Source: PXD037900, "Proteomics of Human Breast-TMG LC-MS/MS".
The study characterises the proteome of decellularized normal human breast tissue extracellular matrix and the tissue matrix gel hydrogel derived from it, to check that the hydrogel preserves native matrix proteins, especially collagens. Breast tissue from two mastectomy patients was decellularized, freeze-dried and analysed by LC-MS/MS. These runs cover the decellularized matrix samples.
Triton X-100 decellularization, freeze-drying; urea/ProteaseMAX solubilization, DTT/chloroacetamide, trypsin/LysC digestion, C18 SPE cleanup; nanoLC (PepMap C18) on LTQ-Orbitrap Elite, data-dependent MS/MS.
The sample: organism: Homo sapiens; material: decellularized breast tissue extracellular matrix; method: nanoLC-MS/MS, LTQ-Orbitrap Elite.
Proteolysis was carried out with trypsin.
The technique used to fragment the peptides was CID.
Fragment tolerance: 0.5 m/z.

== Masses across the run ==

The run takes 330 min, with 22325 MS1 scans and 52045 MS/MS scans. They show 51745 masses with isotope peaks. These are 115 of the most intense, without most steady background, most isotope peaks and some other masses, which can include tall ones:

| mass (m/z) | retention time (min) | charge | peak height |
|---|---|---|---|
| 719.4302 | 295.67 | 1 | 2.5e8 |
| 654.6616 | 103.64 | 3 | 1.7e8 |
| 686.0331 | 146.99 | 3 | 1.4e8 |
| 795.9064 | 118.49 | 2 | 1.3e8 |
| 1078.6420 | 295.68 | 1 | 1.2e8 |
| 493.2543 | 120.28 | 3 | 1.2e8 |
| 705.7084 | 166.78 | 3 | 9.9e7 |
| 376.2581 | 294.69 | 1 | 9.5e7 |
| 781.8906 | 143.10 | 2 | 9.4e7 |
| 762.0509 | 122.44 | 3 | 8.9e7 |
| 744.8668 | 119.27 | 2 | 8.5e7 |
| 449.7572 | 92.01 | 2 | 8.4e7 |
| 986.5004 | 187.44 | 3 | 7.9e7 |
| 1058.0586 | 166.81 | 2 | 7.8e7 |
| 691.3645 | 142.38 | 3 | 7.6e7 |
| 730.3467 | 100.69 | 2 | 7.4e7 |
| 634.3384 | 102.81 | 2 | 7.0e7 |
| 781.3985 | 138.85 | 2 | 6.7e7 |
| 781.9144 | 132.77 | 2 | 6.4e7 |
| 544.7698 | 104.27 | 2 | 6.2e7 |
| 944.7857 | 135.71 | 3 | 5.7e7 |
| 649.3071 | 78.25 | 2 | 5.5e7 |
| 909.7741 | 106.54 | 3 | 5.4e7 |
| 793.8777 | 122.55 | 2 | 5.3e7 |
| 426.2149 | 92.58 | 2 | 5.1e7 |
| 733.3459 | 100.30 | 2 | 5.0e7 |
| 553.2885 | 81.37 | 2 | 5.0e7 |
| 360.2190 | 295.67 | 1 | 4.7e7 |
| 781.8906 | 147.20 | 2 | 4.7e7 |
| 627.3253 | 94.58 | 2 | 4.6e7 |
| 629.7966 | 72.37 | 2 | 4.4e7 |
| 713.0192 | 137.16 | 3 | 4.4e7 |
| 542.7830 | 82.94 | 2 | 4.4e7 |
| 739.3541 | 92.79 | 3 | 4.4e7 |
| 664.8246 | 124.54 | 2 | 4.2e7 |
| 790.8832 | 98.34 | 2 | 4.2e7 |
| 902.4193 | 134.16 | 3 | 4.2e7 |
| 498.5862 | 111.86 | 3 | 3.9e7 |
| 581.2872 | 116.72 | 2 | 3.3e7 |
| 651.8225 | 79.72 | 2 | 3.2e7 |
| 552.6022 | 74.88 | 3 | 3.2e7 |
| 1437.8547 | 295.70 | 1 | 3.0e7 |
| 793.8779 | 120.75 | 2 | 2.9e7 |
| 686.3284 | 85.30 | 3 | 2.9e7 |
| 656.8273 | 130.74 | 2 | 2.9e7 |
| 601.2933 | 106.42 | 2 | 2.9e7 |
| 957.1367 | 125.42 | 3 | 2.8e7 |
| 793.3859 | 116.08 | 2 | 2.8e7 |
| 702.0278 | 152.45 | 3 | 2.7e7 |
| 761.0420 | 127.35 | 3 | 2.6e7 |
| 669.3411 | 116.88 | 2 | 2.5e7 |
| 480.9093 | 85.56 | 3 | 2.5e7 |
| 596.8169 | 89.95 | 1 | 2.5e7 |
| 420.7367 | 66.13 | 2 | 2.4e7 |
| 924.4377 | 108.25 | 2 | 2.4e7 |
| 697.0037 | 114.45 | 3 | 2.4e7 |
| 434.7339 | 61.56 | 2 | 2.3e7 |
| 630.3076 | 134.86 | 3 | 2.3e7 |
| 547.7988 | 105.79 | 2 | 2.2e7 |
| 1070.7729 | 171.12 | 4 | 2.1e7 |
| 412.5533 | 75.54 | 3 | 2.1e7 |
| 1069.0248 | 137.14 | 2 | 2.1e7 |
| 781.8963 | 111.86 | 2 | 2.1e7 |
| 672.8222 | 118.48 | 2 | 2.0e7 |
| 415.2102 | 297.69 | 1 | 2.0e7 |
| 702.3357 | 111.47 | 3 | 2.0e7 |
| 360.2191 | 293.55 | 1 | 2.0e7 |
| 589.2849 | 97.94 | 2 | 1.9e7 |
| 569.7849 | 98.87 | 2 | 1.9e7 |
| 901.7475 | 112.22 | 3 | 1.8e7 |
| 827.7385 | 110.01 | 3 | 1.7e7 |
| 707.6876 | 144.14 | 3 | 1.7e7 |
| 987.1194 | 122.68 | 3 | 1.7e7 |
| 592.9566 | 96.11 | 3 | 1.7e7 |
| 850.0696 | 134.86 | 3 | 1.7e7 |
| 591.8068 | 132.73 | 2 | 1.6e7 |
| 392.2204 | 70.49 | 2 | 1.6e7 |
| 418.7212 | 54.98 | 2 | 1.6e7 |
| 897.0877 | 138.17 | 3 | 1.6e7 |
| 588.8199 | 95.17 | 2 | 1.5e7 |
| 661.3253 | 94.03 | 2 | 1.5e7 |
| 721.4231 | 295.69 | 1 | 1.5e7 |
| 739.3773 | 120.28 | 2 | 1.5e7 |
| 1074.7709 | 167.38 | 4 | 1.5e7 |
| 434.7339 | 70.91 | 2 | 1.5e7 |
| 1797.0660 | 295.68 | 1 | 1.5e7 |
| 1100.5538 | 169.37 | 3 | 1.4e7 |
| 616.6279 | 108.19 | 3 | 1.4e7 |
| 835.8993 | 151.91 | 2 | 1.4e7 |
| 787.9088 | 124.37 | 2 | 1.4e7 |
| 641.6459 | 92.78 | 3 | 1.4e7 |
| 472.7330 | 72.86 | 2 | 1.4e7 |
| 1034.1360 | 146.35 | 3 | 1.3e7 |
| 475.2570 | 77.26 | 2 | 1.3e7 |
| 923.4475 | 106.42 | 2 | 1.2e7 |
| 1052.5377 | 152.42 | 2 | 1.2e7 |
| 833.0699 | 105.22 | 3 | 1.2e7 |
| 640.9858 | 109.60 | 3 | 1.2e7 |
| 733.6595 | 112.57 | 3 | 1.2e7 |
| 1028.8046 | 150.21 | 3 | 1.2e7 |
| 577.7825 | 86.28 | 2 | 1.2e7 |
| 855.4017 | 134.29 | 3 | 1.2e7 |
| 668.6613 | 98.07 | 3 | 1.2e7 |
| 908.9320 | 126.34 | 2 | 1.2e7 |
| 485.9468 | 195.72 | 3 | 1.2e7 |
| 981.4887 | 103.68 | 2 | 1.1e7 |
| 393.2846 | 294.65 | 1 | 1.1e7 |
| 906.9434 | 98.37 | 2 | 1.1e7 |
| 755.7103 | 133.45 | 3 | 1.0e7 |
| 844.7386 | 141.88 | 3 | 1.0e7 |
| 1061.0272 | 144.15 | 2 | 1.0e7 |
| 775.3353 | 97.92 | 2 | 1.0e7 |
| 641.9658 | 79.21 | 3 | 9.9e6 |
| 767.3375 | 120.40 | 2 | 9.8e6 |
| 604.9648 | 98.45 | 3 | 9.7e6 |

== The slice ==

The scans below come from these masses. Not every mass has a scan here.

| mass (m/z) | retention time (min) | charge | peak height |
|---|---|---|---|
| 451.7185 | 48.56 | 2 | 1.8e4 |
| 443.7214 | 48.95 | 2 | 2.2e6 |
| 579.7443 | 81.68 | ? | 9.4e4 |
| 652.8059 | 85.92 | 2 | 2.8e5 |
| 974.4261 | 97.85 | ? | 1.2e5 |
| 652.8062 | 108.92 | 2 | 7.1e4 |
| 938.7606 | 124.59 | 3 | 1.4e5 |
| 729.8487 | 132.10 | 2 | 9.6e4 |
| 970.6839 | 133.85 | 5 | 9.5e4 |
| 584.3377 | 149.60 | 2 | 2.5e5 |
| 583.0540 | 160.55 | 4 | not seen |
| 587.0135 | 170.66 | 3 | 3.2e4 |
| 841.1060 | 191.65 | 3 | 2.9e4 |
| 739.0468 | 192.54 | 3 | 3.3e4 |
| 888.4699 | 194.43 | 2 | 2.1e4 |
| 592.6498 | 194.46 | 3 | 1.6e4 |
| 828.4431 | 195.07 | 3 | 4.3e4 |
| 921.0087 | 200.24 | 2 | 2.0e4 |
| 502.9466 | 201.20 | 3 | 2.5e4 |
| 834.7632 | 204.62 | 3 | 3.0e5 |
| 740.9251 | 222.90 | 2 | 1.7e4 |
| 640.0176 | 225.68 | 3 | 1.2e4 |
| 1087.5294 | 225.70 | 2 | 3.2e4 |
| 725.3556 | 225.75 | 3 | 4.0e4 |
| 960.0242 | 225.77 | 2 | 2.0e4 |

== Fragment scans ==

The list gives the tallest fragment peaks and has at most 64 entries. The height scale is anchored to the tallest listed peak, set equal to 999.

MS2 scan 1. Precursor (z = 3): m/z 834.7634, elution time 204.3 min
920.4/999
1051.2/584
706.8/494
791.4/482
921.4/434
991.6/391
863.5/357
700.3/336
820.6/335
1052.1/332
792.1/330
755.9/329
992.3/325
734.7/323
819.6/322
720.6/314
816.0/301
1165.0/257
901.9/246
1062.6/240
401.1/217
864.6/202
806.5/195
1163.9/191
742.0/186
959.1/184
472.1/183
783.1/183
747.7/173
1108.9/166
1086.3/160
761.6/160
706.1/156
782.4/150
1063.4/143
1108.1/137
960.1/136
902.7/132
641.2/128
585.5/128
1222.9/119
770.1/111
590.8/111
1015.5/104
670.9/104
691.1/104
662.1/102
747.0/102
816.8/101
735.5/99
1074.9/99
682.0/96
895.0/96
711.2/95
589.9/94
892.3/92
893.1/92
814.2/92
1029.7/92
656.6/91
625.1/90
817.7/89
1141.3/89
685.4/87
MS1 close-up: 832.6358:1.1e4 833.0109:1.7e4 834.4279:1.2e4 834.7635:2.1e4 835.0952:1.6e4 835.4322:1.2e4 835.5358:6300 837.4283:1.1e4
Ions assigned: 920.4 [y8], 921.4 [y8 isotope], 991.6 [y9], 863.5 [y7], 700.3 [y6], 820.6 [b15(2+)], 792.1 [b14(2+)], 720.6 [b12(2+)], 901.9 [b16(2+)], 1062.6 [y10], 401.1 [y3], 864.6 [y7 isotope], 1063.4 [y10 isotope], 1108.1 [b20(2+)], 585.5 [y5]
Assignment: IVVHPYW(+15.99)NSDNVAAGYDIALLR
Certainty: very weak
Alternative assignments: IVVHP(+15.99)YWNSDNVAAGYDIALLR (very weak)

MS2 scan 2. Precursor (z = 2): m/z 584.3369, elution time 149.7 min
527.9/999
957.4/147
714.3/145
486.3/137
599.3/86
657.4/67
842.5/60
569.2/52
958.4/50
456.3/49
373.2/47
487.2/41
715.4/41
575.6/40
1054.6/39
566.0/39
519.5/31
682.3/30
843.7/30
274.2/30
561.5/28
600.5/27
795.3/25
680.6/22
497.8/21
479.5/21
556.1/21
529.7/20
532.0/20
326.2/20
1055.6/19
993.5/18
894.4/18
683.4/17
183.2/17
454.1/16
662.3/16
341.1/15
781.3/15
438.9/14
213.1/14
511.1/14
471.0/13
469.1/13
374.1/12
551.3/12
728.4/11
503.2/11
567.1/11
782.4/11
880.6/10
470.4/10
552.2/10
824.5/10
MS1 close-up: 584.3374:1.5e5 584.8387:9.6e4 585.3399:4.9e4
Ions assigned: 527.9 [y9(2+)], 957.4 [y8], 714.3 [y6], 486.3 [y4], 599.3 [y5], 842.5 [y7], 569.2 [b5], 958.4 [y8 isotope], 373.2 [y3], 487.2 [y4 isotope], 715.4 [y6 isotope], 1054.6 [y9], 682.3 [b6], 274.2 [y2], 600.5 [y5 isotope], 795.3 [b7], 1055.6 [y9 isotope], 993.5 [b9], 894.4 [b8], 683.4 [b6 isotope], 374.1 [y3 isotope]
Assignment: LPDQDILVVR
Certainty: very strong

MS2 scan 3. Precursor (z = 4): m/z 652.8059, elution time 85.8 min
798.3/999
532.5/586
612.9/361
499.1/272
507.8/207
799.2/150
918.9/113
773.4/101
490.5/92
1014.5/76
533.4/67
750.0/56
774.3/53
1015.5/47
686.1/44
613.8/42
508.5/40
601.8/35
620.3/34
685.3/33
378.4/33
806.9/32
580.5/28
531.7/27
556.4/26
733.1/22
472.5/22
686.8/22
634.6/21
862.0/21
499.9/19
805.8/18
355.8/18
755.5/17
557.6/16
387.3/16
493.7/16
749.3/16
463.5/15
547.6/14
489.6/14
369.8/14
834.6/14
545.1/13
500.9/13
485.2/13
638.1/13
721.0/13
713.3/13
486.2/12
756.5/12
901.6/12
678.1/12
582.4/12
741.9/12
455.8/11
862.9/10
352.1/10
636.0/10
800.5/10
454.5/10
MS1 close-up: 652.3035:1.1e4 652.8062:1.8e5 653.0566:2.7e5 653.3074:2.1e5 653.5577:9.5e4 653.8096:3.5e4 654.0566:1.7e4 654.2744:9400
Ions assigned: none made
Assignment: no peptide assigned

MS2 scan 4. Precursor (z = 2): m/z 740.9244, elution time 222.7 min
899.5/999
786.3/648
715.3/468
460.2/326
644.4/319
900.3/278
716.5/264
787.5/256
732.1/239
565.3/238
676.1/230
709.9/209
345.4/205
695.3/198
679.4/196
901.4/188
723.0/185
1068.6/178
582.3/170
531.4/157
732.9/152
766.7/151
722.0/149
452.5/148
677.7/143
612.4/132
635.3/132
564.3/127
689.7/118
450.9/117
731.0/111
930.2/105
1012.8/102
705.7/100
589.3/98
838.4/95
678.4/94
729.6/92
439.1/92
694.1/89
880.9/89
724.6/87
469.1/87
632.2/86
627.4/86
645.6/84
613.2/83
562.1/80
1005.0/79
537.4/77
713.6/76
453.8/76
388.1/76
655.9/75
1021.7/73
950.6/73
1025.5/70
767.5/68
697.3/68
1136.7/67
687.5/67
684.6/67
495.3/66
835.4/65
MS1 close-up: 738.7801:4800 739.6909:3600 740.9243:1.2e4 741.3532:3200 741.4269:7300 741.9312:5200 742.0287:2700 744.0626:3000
Ions assigned: 899.5 [y9], 786.3 [y8], 715.3 [y7], 460.2 [y4], 644.4 [y6], 900.3 [y9 isotope], 716.5 [y7 isotope], 787.5 [y8 isotope], 732.1 [precursor-H2O(2+)], 565.3 [b6-NH3], 345.4 [y3], 695.3 [b7], 582.3 [b6], 531.4 [y5], 612.4 [y12(2+)], 564.3 [b6-H2O], 1012.8 [y10], 469.1 [b5], 627.4 [y6-NH3], 645.6 [y6 isotope], 1021.7 [b11], 950.6 [b10], 697.3 [y7-H2O], 1136.7 [b12], 684.6 [y14(2+)]
Assignment: LSGPNLLAALADGLR
Certainty: very strong

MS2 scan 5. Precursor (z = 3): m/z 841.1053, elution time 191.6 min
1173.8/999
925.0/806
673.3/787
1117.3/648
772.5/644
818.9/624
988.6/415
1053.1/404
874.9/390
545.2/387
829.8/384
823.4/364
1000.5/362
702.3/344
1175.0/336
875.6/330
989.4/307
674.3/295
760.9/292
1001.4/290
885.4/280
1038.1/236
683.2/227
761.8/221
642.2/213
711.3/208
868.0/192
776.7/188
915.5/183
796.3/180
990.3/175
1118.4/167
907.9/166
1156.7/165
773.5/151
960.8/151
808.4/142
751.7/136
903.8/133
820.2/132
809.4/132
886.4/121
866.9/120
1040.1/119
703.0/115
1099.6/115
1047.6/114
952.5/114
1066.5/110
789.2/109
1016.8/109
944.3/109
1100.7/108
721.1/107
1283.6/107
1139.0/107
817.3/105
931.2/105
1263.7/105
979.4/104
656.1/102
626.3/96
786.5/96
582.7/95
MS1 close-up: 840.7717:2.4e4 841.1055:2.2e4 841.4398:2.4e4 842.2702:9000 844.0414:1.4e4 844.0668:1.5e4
Ions assigned: 1173.8 [b21(2+)], 673.3 [y5], 1117.3 [b20(2+)], 772.5 [y6], 818.9 [b15(2+)], 988.6 [b18(2+)], 1053.1 [b19(2+)], 874.9 [b16(2+)], 545.2 [y4], 1000.5 [y8], 674.3 [y5 isotope], 760.9 [b14(2+)], 1001.4 [y8 isotope], 885.4 [y7], 711.3 [b13(2+)], 773.5 [y6 isotope], 886.4 [y7 isotope], 1099.6 [y9], 979.4 [b18-H2O(2+)]
Assignment: VQVEHPVTEMITGVDIVQEQIR via the M+1 peak
Certainty: strong

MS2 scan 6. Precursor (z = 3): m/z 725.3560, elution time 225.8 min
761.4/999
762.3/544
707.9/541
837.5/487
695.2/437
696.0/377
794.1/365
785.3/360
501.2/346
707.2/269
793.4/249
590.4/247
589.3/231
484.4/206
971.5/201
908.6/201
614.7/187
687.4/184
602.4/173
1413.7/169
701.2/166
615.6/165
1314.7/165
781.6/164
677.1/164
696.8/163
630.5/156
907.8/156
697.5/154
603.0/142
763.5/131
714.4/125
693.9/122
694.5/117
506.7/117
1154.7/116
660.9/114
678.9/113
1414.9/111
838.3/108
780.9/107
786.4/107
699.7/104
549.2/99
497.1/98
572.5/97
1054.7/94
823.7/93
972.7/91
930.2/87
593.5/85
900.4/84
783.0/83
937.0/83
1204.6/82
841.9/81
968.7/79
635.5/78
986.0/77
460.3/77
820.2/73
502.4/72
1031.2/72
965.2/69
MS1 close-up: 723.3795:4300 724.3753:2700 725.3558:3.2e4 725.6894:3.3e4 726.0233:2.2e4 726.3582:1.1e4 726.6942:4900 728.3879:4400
Ions assigned: 761.4 [y7], 762.3 [y7 isotope], 837.5 [b14(2+)], 695.2 [y12(2+)], 785.3 [b7], 501.2 [y5], 793.4 [y14(2+)], 589.3 [b5], 484.4 [y5-NH3], 971.5 [b8], 614.7 [y6], 602.4 [y11(2+)], 1413.7 [b12], 1314.7 [b11], 1414.9 [b12 isotope], 780.9 [b13(2+)], 786.4 [b7 isotope], 972.7 [b8 isotope], 986.0 [b17(2+)], 502.4 [y5 isotope]
Assignment: DMINDPVWNNDVFLPTVGK
Certainty: strong

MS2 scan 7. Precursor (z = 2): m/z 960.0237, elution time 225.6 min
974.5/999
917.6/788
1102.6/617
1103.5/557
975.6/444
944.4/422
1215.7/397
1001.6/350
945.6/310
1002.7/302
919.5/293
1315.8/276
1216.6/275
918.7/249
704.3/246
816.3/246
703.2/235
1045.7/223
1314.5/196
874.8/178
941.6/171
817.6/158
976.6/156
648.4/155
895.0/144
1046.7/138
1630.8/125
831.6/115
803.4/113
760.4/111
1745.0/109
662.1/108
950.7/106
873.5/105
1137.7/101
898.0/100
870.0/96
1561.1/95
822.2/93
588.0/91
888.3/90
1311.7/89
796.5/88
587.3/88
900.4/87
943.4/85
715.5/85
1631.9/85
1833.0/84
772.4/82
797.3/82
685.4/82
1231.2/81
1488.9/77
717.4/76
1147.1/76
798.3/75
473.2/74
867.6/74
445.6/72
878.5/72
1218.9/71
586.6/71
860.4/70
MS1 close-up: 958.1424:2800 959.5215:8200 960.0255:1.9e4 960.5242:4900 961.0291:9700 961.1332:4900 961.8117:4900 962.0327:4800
Ions assigned: 974.5 [y10], 917.6 [y9], 1102.6 [y12], 975.6 [y10 isotope], 944.4 [b9], 1215.7 [y13], 1001.6 [b10], 945.6 [b9 isotope], 1216.6 [y13 isotope], 918.7 [y9 isotope], 816.3 [b7], 703.2 [b6], 1045.7 [y11], 895.0 [y18(2+)], 1046.7 [y11 isotope], 1630.8 [b17], 803.4 [y8-NH3], 950.7 [precursor-H2O(2+)], 873.5 [b8], 1137.7 [b12-H2O], 900.4 [y9-NH3], 1631.9 [b17 isotope], 685.4 [b6-H2O], 1488.9 [b15], 473.2 [b4-H2O]
Assignment: EFDVLVIGAGPGGYIAAIR via the M+1 peak
Certainty: very strong

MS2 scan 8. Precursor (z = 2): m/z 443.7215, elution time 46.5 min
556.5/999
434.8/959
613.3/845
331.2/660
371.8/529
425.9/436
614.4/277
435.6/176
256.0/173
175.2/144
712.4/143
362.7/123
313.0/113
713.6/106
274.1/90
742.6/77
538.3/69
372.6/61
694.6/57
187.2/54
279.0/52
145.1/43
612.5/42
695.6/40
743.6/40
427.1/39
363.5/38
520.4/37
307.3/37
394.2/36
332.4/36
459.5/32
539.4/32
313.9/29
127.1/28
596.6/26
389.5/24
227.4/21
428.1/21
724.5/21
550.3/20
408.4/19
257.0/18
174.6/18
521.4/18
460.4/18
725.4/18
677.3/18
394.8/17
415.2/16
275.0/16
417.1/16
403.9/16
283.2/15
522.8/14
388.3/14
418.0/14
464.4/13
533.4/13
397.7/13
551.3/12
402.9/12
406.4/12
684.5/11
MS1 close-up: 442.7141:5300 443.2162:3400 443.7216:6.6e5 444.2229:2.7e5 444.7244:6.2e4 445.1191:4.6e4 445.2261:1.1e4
Ions assigned: 556.5 [y5], 434.8 [precursor-H2O(2+)], 613.3 [y6 or b7], 331.2 [y3 or b4], 371.8 [y7(2+)], 256.0 [b3-H2O], 175.2 [y1], 712.4 [b8], 362.7 [y7-H2O(2+)], 313.0 [b4-H2O], 274.1 [b3], 742.6 [y7], 145.1 [b2], 743.6 [y7 isotope], 459.5 [y4], 127.1 [b2-H2O], 724.5 [y7-H2O]
Assignment: GSEGPQGVR
Certainty: very strong

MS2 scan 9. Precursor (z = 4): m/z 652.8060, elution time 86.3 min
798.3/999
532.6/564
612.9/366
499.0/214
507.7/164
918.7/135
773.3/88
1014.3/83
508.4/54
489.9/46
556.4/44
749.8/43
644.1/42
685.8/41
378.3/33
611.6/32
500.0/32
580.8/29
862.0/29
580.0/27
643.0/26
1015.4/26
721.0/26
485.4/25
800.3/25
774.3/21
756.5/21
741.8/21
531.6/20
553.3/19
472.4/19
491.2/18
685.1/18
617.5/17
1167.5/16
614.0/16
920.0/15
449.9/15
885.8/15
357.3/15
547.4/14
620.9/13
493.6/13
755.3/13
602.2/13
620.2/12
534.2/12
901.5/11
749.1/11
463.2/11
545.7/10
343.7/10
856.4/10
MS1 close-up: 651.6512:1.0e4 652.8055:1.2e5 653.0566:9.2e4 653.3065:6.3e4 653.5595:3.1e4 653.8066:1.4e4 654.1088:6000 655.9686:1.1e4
Ions assigned: 798.3 [y18(2+)], 532.6 [y18(3+)], 612.9 [y21(3+)], 499.0 [b11-H2O(2+) or b11-NH3(2+)], 507.7 [b11(2+)], 918.7 [y21(2+)], 773.3 [b8], 1014.3 [b11], 556.4 [b12(2+)], 862.0 [y20(2+)], 1015.4 [b11 isotope], 721.0 [y16(2+)], 774.3 [b8 isotope], 741.8 [y25(3+)], 531.6 [y12(2+)]
Assignment: GDRGENGSP(+15.99)GAPGAP(+15.99)GHP(+15.99)GPP(+15.99)GPVGPAGK
Certainty: very weak

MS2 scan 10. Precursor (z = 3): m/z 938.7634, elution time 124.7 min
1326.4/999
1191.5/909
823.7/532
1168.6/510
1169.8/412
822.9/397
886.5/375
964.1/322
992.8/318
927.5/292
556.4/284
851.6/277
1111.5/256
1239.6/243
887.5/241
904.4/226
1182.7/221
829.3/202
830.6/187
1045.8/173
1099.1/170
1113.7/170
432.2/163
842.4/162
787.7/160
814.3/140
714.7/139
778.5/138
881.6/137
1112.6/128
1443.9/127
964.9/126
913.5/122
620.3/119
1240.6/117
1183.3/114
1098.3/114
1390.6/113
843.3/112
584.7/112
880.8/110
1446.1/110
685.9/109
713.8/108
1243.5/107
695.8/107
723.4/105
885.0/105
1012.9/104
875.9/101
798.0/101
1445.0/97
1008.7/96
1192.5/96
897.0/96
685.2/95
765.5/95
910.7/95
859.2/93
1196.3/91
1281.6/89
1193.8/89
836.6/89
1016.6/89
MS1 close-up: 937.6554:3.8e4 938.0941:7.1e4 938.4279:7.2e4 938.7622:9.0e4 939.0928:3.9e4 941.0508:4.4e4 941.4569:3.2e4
Ions assigned: none made
Assignment: none found

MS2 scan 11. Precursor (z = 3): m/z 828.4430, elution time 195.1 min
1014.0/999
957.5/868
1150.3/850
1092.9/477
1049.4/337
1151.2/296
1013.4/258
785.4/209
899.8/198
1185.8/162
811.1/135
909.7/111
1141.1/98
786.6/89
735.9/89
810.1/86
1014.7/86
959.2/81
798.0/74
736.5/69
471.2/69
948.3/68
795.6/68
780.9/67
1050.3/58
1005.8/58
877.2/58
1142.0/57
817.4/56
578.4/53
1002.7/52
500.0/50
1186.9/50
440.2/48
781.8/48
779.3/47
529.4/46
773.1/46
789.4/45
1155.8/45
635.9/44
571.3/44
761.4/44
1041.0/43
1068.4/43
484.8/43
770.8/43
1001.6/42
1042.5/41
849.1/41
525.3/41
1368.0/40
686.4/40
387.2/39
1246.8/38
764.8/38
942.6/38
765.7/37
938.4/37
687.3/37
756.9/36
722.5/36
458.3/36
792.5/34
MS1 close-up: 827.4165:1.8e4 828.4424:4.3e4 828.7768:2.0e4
Ions assigned: 1014.0 [y18(2+)], 957.5 [y17(2+)], 1150.3 [y21(2+)], 1092.9 [y20(2+)], 1049.4 [y19(2+)], 1013.4 [b10], 785.4 [y14(2+)], 899.8 [y16(2+)], 1185.8 [y22(2+)], 1141.1 [y21-H2O(2+)], 735.9 [y13(2+)], 877.2 [b17(2+)], 440.2 [b5-H2O], 1155.8 [y10], 635.9 [y11(2+)], 571.3 [b6], 387.2 [b4], 458.3 [b5]
Assignment: IADSALDEVVVTDTIPLREDAIK
Certainty: very strong

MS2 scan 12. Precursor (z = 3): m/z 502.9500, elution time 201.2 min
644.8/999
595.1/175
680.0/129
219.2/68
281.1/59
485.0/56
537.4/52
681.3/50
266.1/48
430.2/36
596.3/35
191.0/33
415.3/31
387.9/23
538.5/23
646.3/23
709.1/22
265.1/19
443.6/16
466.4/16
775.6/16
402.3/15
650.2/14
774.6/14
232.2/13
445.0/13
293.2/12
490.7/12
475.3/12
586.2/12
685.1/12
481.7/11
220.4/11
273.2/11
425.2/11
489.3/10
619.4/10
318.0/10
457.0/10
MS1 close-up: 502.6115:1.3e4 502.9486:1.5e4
Ions assigned: 644.8 [y10(2+)], 595.1 [y9(2+)], 680.0 [y11(2+)], 219.2 [b2], 537.4 [y8(2+)], 430.2 [y10(3+)], 191.0 [a2], 387.9 [y6(2+)]
Assignment: FAVDWLPFLNRK via the M+1 peak
Certainty: strong

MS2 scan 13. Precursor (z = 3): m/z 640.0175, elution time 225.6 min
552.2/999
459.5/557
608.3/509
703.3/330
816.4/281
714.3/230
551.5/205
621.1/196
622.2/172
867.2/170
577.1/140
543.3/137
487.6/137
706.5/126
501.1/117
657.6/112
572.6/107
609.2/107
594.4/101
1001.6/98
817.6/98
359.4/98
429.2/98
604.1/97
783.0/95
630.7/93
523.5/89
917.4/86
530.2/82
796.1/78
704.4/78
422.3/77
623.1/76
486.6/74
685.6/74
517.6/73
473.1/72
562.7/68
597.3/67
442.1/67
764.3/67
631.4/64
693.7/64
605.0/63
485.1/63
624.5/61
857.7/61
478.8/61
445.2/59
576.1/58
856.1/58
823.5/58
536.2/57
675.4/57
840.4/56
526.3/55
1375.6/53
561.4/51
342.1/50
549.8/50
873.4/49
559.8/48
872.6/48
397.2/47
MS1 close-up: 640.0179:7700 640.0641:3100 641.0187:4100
Ions assigned: 552.2 [y12(2+)], 459.5 [y9(2+)], 608.3 [y13(2+)], 703.3 [b6], 816.4 [b7], 714.3 [y15(2+)], 543.3 [y5], 487.6 [y10(2+)], 706.5 [y6], 1001.6 [b10], 817.6 [b7 isotope], 359.4 [y3], 523.5 [y11(2+)], 917.4 [y9], 704.4 [b6 isotope], 1375.6 [b14], 549.8 [b11(2+)], 873.4 [b8], 872.6 [b18(2+)]
Assignment: EFDVLVIGAGPGGYIAAIR
Certainty: very strong

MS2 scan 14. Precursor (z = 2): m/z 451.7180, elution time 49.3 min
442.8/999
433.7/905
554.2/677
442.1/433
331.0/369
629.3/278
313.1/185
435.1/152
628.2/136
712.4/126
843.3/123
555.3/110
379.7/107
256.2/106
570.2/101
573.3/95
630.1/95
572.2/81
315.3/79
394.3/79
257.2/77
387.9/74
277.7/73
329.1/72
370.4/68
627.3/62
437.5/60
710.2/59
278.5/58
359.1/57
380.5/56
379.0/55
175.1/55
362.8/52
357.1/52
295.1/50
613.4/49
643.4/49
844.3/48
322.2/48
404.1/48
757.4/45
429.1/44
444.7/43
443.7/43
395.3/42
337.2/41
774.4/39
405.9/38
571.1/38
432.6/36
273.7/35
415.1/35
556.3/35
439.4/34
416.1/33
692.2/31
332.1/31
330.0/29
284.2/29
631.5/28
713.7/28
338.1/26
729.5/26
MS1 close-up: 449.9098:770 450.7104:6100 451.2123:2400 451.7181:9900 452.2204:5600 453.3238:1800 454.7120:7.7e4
Ions assigned: none made
Assignment: unassigned

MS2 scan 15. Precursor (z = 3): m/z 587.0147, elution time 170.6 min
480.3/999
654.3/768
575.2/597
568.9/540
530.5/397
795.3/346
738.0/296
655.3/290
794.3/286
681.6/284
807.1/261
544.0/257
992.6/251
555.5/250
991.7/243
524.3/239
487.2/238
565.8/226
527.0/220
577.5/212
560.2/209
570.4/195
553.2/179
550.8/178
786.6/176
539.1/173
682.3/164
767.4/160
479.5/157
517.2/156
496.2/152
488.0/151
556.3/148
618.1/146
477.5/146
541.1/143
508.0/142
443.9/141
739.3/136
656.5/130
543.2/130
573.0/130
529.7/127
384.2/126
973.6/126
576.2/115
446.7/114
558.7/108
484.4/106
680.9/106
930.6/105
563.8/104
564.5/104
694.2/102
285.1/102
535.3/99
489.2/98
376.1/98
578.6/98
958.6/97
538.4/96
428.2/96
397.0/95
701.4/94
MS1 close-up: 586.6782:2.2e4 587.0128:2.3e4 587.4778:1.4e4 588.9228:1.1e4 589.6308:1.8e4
Ions assigned: 654.3 [y6], 738.0 [y13(2+) or b14(2+)], 655.3 [y6 isotope], 681.6 [y12(2+) or b13(2+)], 555.5 [y5], 991.7 [b9], 553.2 [b10(2+)], 767.4 [y7], 484.4 [y4], 538.4 [y5-NH3 or b15(3+)]
Assignment: AVLLHLENTIVASLHK via the M+1 peak
Certainty: moderate
Alternative assignments: AVLLHLENTILGSLHK via the M+1 peak (very weak)

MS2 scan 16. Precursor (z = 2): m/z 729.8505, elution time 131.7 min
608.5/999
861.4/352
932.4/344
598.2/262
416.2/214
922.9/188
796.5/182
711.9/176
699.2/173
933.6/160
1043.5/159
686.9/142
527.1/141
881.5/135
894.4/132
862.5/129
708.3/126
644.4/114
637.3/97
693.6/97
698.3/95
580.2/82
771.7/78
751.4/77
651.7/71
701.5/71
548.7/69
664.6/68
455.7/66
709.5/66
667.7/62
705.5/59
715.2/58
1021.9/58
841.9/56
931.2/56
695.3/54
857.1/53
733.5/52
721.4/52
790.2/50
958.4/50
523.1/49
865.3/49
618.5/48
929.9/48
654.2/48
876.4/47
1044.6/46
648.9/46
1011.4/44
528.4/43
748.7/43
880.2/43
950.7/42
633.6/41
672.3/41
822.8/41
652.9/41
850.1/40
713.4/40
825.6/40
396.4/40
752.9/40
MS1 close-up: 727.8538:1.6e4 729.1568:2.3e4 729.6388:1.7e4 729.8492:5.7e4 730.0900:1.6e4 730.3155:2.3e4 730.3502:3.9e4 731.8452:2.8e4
Ions assigned: none made
Assignment: no reliable match

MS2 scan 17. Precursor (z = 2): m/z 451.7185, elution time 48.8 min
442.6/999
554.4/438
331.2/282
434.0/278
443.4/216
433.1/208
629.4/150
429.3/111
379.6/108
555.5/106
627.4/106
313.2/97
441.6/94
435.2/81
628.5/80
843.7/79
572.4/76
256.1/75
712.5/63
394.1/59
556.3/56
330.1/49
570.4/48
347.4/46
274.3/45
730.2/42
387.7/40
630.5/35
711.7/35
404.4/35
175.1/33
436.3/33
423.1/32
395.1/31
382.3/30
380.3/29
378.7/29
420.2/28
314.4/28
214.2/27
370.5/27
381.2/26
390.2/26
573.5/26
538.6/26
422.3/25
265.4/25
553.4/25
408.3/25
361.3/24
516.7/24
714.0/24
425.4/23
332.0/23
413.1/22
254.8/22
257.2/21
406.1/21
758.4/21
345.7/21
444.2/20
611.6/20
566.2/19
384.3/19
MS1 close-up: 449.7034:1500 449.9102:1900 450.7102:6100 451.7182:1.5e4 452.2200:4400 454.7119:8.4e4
Ions assigned: none made
Assignment: no peptide assigned

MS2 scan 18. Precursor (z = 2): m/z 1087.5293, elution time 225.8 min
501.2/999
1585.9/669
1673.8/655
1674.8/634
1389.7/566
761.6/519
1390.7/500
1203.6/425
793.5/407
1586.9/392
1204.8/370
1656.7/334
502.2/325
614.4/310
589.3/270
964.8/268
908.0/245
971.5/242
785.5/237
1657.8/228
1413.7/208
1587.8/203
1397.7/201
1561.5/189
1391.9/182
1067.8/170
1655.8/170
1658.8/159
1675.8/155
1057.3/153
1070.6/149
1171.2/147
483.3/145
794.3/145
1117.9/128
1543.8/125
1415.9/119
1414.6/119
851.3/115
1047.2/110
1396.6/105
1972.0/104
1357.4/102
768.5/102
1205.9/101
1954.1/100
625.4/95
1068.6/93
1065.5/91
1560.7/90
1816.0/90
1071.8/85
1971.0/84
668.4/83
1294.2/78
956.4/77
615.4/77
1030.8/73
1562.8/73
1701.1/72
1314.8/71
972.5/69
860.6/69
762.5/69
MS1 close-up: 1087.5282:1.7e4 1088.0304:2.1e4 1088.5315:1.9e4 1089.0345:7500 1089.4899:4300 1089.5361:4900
Same neutral mass as scan 6, in a different charge state and at about the same time. The peaks in common include scan 6's b5, b7, b8, b12, y5, y6, y7 and y14(2+).
Ions assigned: 501.2 [y5], 1585.9 [y14], 1673.8 [b14], 1674.8 [b14 isotope], 1389.7 [y12], 761.6 [y7], 1390.7 [y12 isotope], 1203.6 [y11], 793.5 [y14(2+)], 1586.9 [y14 isotope], 1204.8 [y11 isotope], 502.2 [y5 isotope], 614.4 [y6], 589.3 [b5], 964.8 [y17(2+)], 908.0 [y16(2+)], 971.5 [b8], 785.5 [b7], 1413.7 [b12], 1655.8 [b14-H2O], 483.3 [y5-H2O], 1543.8 [b13-NH3], 1414.6 [b12 isotope], 851.3 [y15(2+)], 1396.6 [b12-NH3], 1972.0 [b17 isotope], 768.5 [b7-NH3], 1560.7 [b13], 1971.0 [b17], 668.4 [b6-H2O], 615.4 [y6 isotope], 972.5 [b8 isotope], 860.6 [y8], 762.5 [y7 isotope]
Assignment: DMINDPVWNNDVFLPTVGK
Certainty: very strong

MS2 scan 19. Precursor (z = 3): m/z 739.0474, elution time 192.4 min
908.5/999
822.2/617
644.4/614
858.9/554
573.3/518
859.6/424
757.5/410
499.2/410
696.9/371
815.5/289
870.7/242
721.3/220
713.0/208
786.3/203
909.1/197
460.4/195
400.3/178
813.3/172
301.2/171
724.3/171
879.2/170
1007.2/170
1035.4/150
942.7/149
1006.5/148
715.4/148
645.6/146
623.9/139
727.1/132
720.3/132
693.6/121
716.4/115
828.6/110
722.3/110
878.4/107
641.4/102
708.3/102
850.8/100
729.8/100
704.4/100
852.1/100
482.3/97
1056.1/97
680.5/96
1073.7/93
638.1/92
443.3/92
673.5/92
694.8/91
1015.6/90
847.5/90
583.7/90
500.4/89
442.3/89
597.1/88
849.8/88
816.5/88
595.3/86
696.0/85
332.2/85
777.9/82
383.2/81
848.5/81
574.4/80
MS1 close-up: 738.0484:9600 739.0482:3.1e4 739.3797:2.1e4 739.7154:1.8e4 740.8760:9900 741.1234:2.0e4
Ions assigned: 908.5 [y17(2+)], 822.2 [b16(2+)], 644.4 [y6], 858.9 [y16(2+)], 573.3 [y5], 757.5 [y7], 499.2 [b5], 815.5 [y15(2+)], 870.7 [y8], 786.3 [b15(2+)], 460.4 [y4], 400.3 [b4], 301.2 [b3], 942.7 [b18(2+)], 1006.5 [b19(2+) or y19-H2O(2+)], 715.4 [b7-H2O], 878.4 [b17(2+)], 482.3 [b5-NH3], 673.5 [b13(2+)], 1015.6 [y19(2+)], 500.4 [b5 isotope], 332.2 [y3], 383.2 [b4-NH3], 574.4 [y5 isotope]
Assignment: NADVVSFDNSPQALLALQQGK
Certainty: very strong

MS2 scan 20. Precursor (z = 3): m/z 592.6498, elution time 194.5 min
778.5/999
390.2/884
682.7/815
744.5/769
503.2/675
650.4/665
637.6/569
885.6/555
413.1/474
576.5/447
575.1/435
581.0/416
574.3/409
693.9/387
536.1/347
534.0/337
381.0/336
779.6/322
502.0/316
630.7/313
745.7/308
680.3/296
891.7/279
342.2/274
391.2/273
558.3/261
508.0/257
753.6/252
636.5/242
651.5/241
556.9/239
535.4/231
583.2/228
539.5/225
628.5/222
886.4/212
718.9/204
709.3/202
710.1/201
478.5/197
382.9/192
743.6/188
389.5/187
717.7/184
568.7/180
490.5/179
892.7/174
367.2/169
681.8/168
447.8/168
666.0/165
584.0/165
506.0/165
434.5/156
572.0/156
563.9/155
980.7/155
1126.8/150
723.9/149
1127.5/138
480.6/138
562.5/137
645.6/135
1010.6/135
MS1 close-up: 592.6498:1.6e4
Ions assigned: 778.5 [y6], 390.2 [y3], 682.7 [y12(2+)], 744.5 [b15(2+)], 503.2 [y4 or y8(2+)], 650.4 [y5], 637.6 [b13(2+)], 885.6 [b10], 413.1 [b5], 693.9 [b14(2+)], 779.6 [y6 isotope], 891.7 [y7], 342.2 [b4], 391.2 [y3 isotope], 753.6 [y14(2+)], 651.5 [y5 isotope], 628.5 [b13-H2O(2+)], 886.4 [b10 isotope], 892.7 [y7 isotope], 563.9 [b12(2+)]
Assignment: AAQAAGSTNILQFLTNR
Certainty: very strong

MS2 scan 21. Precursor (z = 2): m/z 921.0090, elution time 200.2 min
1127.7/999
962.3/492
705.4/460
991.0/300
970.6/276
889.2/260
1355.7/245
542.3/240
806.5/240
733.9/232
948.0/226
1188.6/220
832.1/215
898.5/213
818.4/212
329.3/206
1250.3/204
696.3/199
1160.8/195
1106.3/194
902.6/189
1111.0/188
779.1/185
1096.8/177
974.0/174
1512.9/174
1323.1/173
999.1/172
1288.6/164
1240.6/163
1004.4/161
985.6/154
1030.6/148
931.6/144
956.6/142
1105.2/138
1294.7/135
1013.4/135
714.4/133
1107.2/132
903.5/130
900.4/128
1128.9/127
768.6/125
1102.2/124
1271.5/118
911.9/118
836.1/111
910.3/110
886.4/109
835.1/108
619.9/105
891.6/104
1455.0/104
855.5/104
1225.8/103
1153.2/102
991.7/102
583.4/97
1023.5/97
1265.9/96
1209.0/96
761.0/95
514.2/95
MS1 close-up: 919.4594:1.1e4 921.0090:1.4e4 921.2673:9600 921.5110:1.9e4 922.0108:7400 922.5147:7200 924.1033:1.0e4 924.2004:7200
Ions assigned: 1127.7 [y10], 705.4 [y6], 1355.7 [y12], 542.3 [y5], 818.4 [y7], 329.3 [y3], 696.3 [b7-H2O], 1512.9 [b14], 1030.6 [y9], 931.6 [y8], 714.4 [b7], 836.1 [y15(2+)], 583.4 [b6-H2O], 1023.5 [b10]
Assignment: VAESVDLPVILYNVPGR
Certainty: very strong

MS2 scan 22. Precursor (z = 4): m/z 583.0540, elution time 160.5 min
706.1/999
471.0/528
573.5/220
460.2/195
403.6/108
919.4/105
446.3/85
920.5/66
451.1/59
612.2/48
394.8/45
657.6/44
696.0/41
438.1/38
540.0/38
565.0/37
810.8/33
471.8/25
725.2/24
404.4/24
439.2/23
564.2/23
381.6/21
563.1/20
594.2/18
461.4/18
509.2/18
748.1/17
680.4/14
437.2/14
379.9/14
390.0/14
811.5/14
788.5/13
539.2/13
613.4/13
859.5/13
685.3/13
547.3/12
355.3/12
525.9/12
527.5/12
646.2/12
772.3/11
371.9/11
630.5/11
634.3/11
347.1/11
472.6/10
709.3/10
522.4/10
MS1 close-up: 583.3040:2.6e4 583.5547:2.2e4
Ions assigned: 706.1 [y13(2+)], 471.0 [y13(3+)], 573.5 [y16(3+)], 460.2 [b8(2+)], 403.6 [b7(2+)], 919.4 [b8], 920.5 [b8 isotope], 612.2 [b5], 657.6 [y12(2+)], 810.8 [y15(2+)], 613.4 [b5 isotope]
Assignment: MEHTLPPLPYAQDALAPHISK
Certainty: strong

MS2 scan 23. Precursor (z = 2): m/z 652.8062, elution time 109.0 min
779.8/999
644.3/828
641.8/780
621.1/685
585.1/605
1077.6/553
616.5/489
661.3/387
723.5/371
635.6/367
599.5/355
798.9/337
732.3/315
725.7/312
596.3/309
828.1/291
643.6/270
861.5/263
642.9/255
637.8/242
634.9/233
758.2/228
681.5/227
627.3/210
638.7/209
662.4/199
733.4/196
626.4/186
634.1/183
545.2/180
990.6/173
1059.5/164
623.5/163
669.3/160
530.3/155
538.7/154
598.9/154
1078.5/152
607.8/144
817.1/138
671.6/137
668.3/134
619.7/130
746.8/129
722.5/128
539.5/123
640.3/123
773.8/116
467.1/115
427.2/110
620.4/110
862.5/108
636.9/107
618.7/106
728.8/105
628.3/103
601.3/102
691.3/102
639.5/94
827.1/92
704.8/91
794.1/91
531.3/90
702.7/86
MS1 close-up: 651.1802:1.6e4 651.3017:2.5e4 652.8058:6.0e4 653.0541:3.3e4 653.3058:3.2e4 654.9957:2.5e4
Ions assigned: 1077.6 [y10], 661.3 [y6], 732.3 [y7], 596.3 [y11(2+)], 861.5 [y8], 627.3 [b6-NH3], 662.4 [y6 isotope], 733.4 [y7 isotope], 626.4 [b6-H2O], 990.6 [y9], 1078.5 [y10 isotope], 427.2 [b4-NH3], 862.5 [y8 isotope], 628.3 [b6-NH3 isotope]
Assignment: INSEEAPWSSGK
Certainty: very strong

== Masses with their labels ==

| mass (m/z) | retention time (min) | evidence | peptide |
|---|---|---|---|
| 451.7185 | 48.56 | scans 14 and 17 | unassigned |
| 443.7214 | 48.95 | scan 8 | GSEGPQGVR |
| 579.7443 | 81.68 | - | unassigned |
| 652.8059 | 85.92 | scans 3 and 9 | GDRGENGSP(+15.99)GAPGAP(+15.99)GHP(+15.99)GPP(+15.99)GPVGPAGK (only a guess) |
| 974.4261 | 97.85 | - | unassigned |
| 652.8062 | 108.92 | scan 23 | INSEEAPWSSGK |
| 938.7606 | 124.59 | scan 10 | unassigned |
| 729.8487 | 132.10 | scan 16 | unassigned |
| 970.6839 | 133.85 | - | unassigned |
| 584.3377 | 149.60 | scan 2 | LPDQDILVVR |
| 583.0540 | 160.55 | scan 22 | MEHTLPPLPYAQDALAPHISK |
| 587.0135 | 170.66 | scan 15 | AVLLHLENTIVASLHK via the M+1 peak (uncertain) |
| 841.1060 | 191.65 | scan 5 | VQVEHPVTEMITGVDIVQEQIR via the M+1 peak |
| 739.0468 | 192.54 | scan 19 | NADVVSFDNSPQALLALQQGK |
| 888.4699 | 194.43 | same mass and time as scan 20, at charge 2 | AAQAAGSTNILQFLTNR |
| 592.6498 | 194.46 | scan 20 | AAQAAGSTNILQFLTNR |
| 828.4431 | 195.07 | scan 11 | IADSALDEVVVTDTIPLREDAIK |
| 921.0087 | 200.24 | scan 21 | VAESVDLPVILYNVPGR |
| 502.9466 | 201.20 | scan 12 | FAVDWLPFLNRK via the M+1 peak |
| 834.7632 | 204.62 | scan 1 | IVVHPYW(+15.99)NSDNVAAGYDIALLR (only a guess) |
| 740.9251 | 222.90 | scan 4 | LSGPNLLAALADGLR |
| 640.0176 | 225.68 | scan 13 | EFDVLVIGAGPGGYIAAIR |
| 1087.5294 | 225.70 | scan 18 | DMINDPVWNNDVFLPTVGK |
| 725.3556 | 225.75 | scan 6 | DMINDPVWNNDVFLPTVGK |
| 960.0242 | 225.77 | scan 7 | EFDVLVIGAGPGGYIAAIR via the M+1 peak |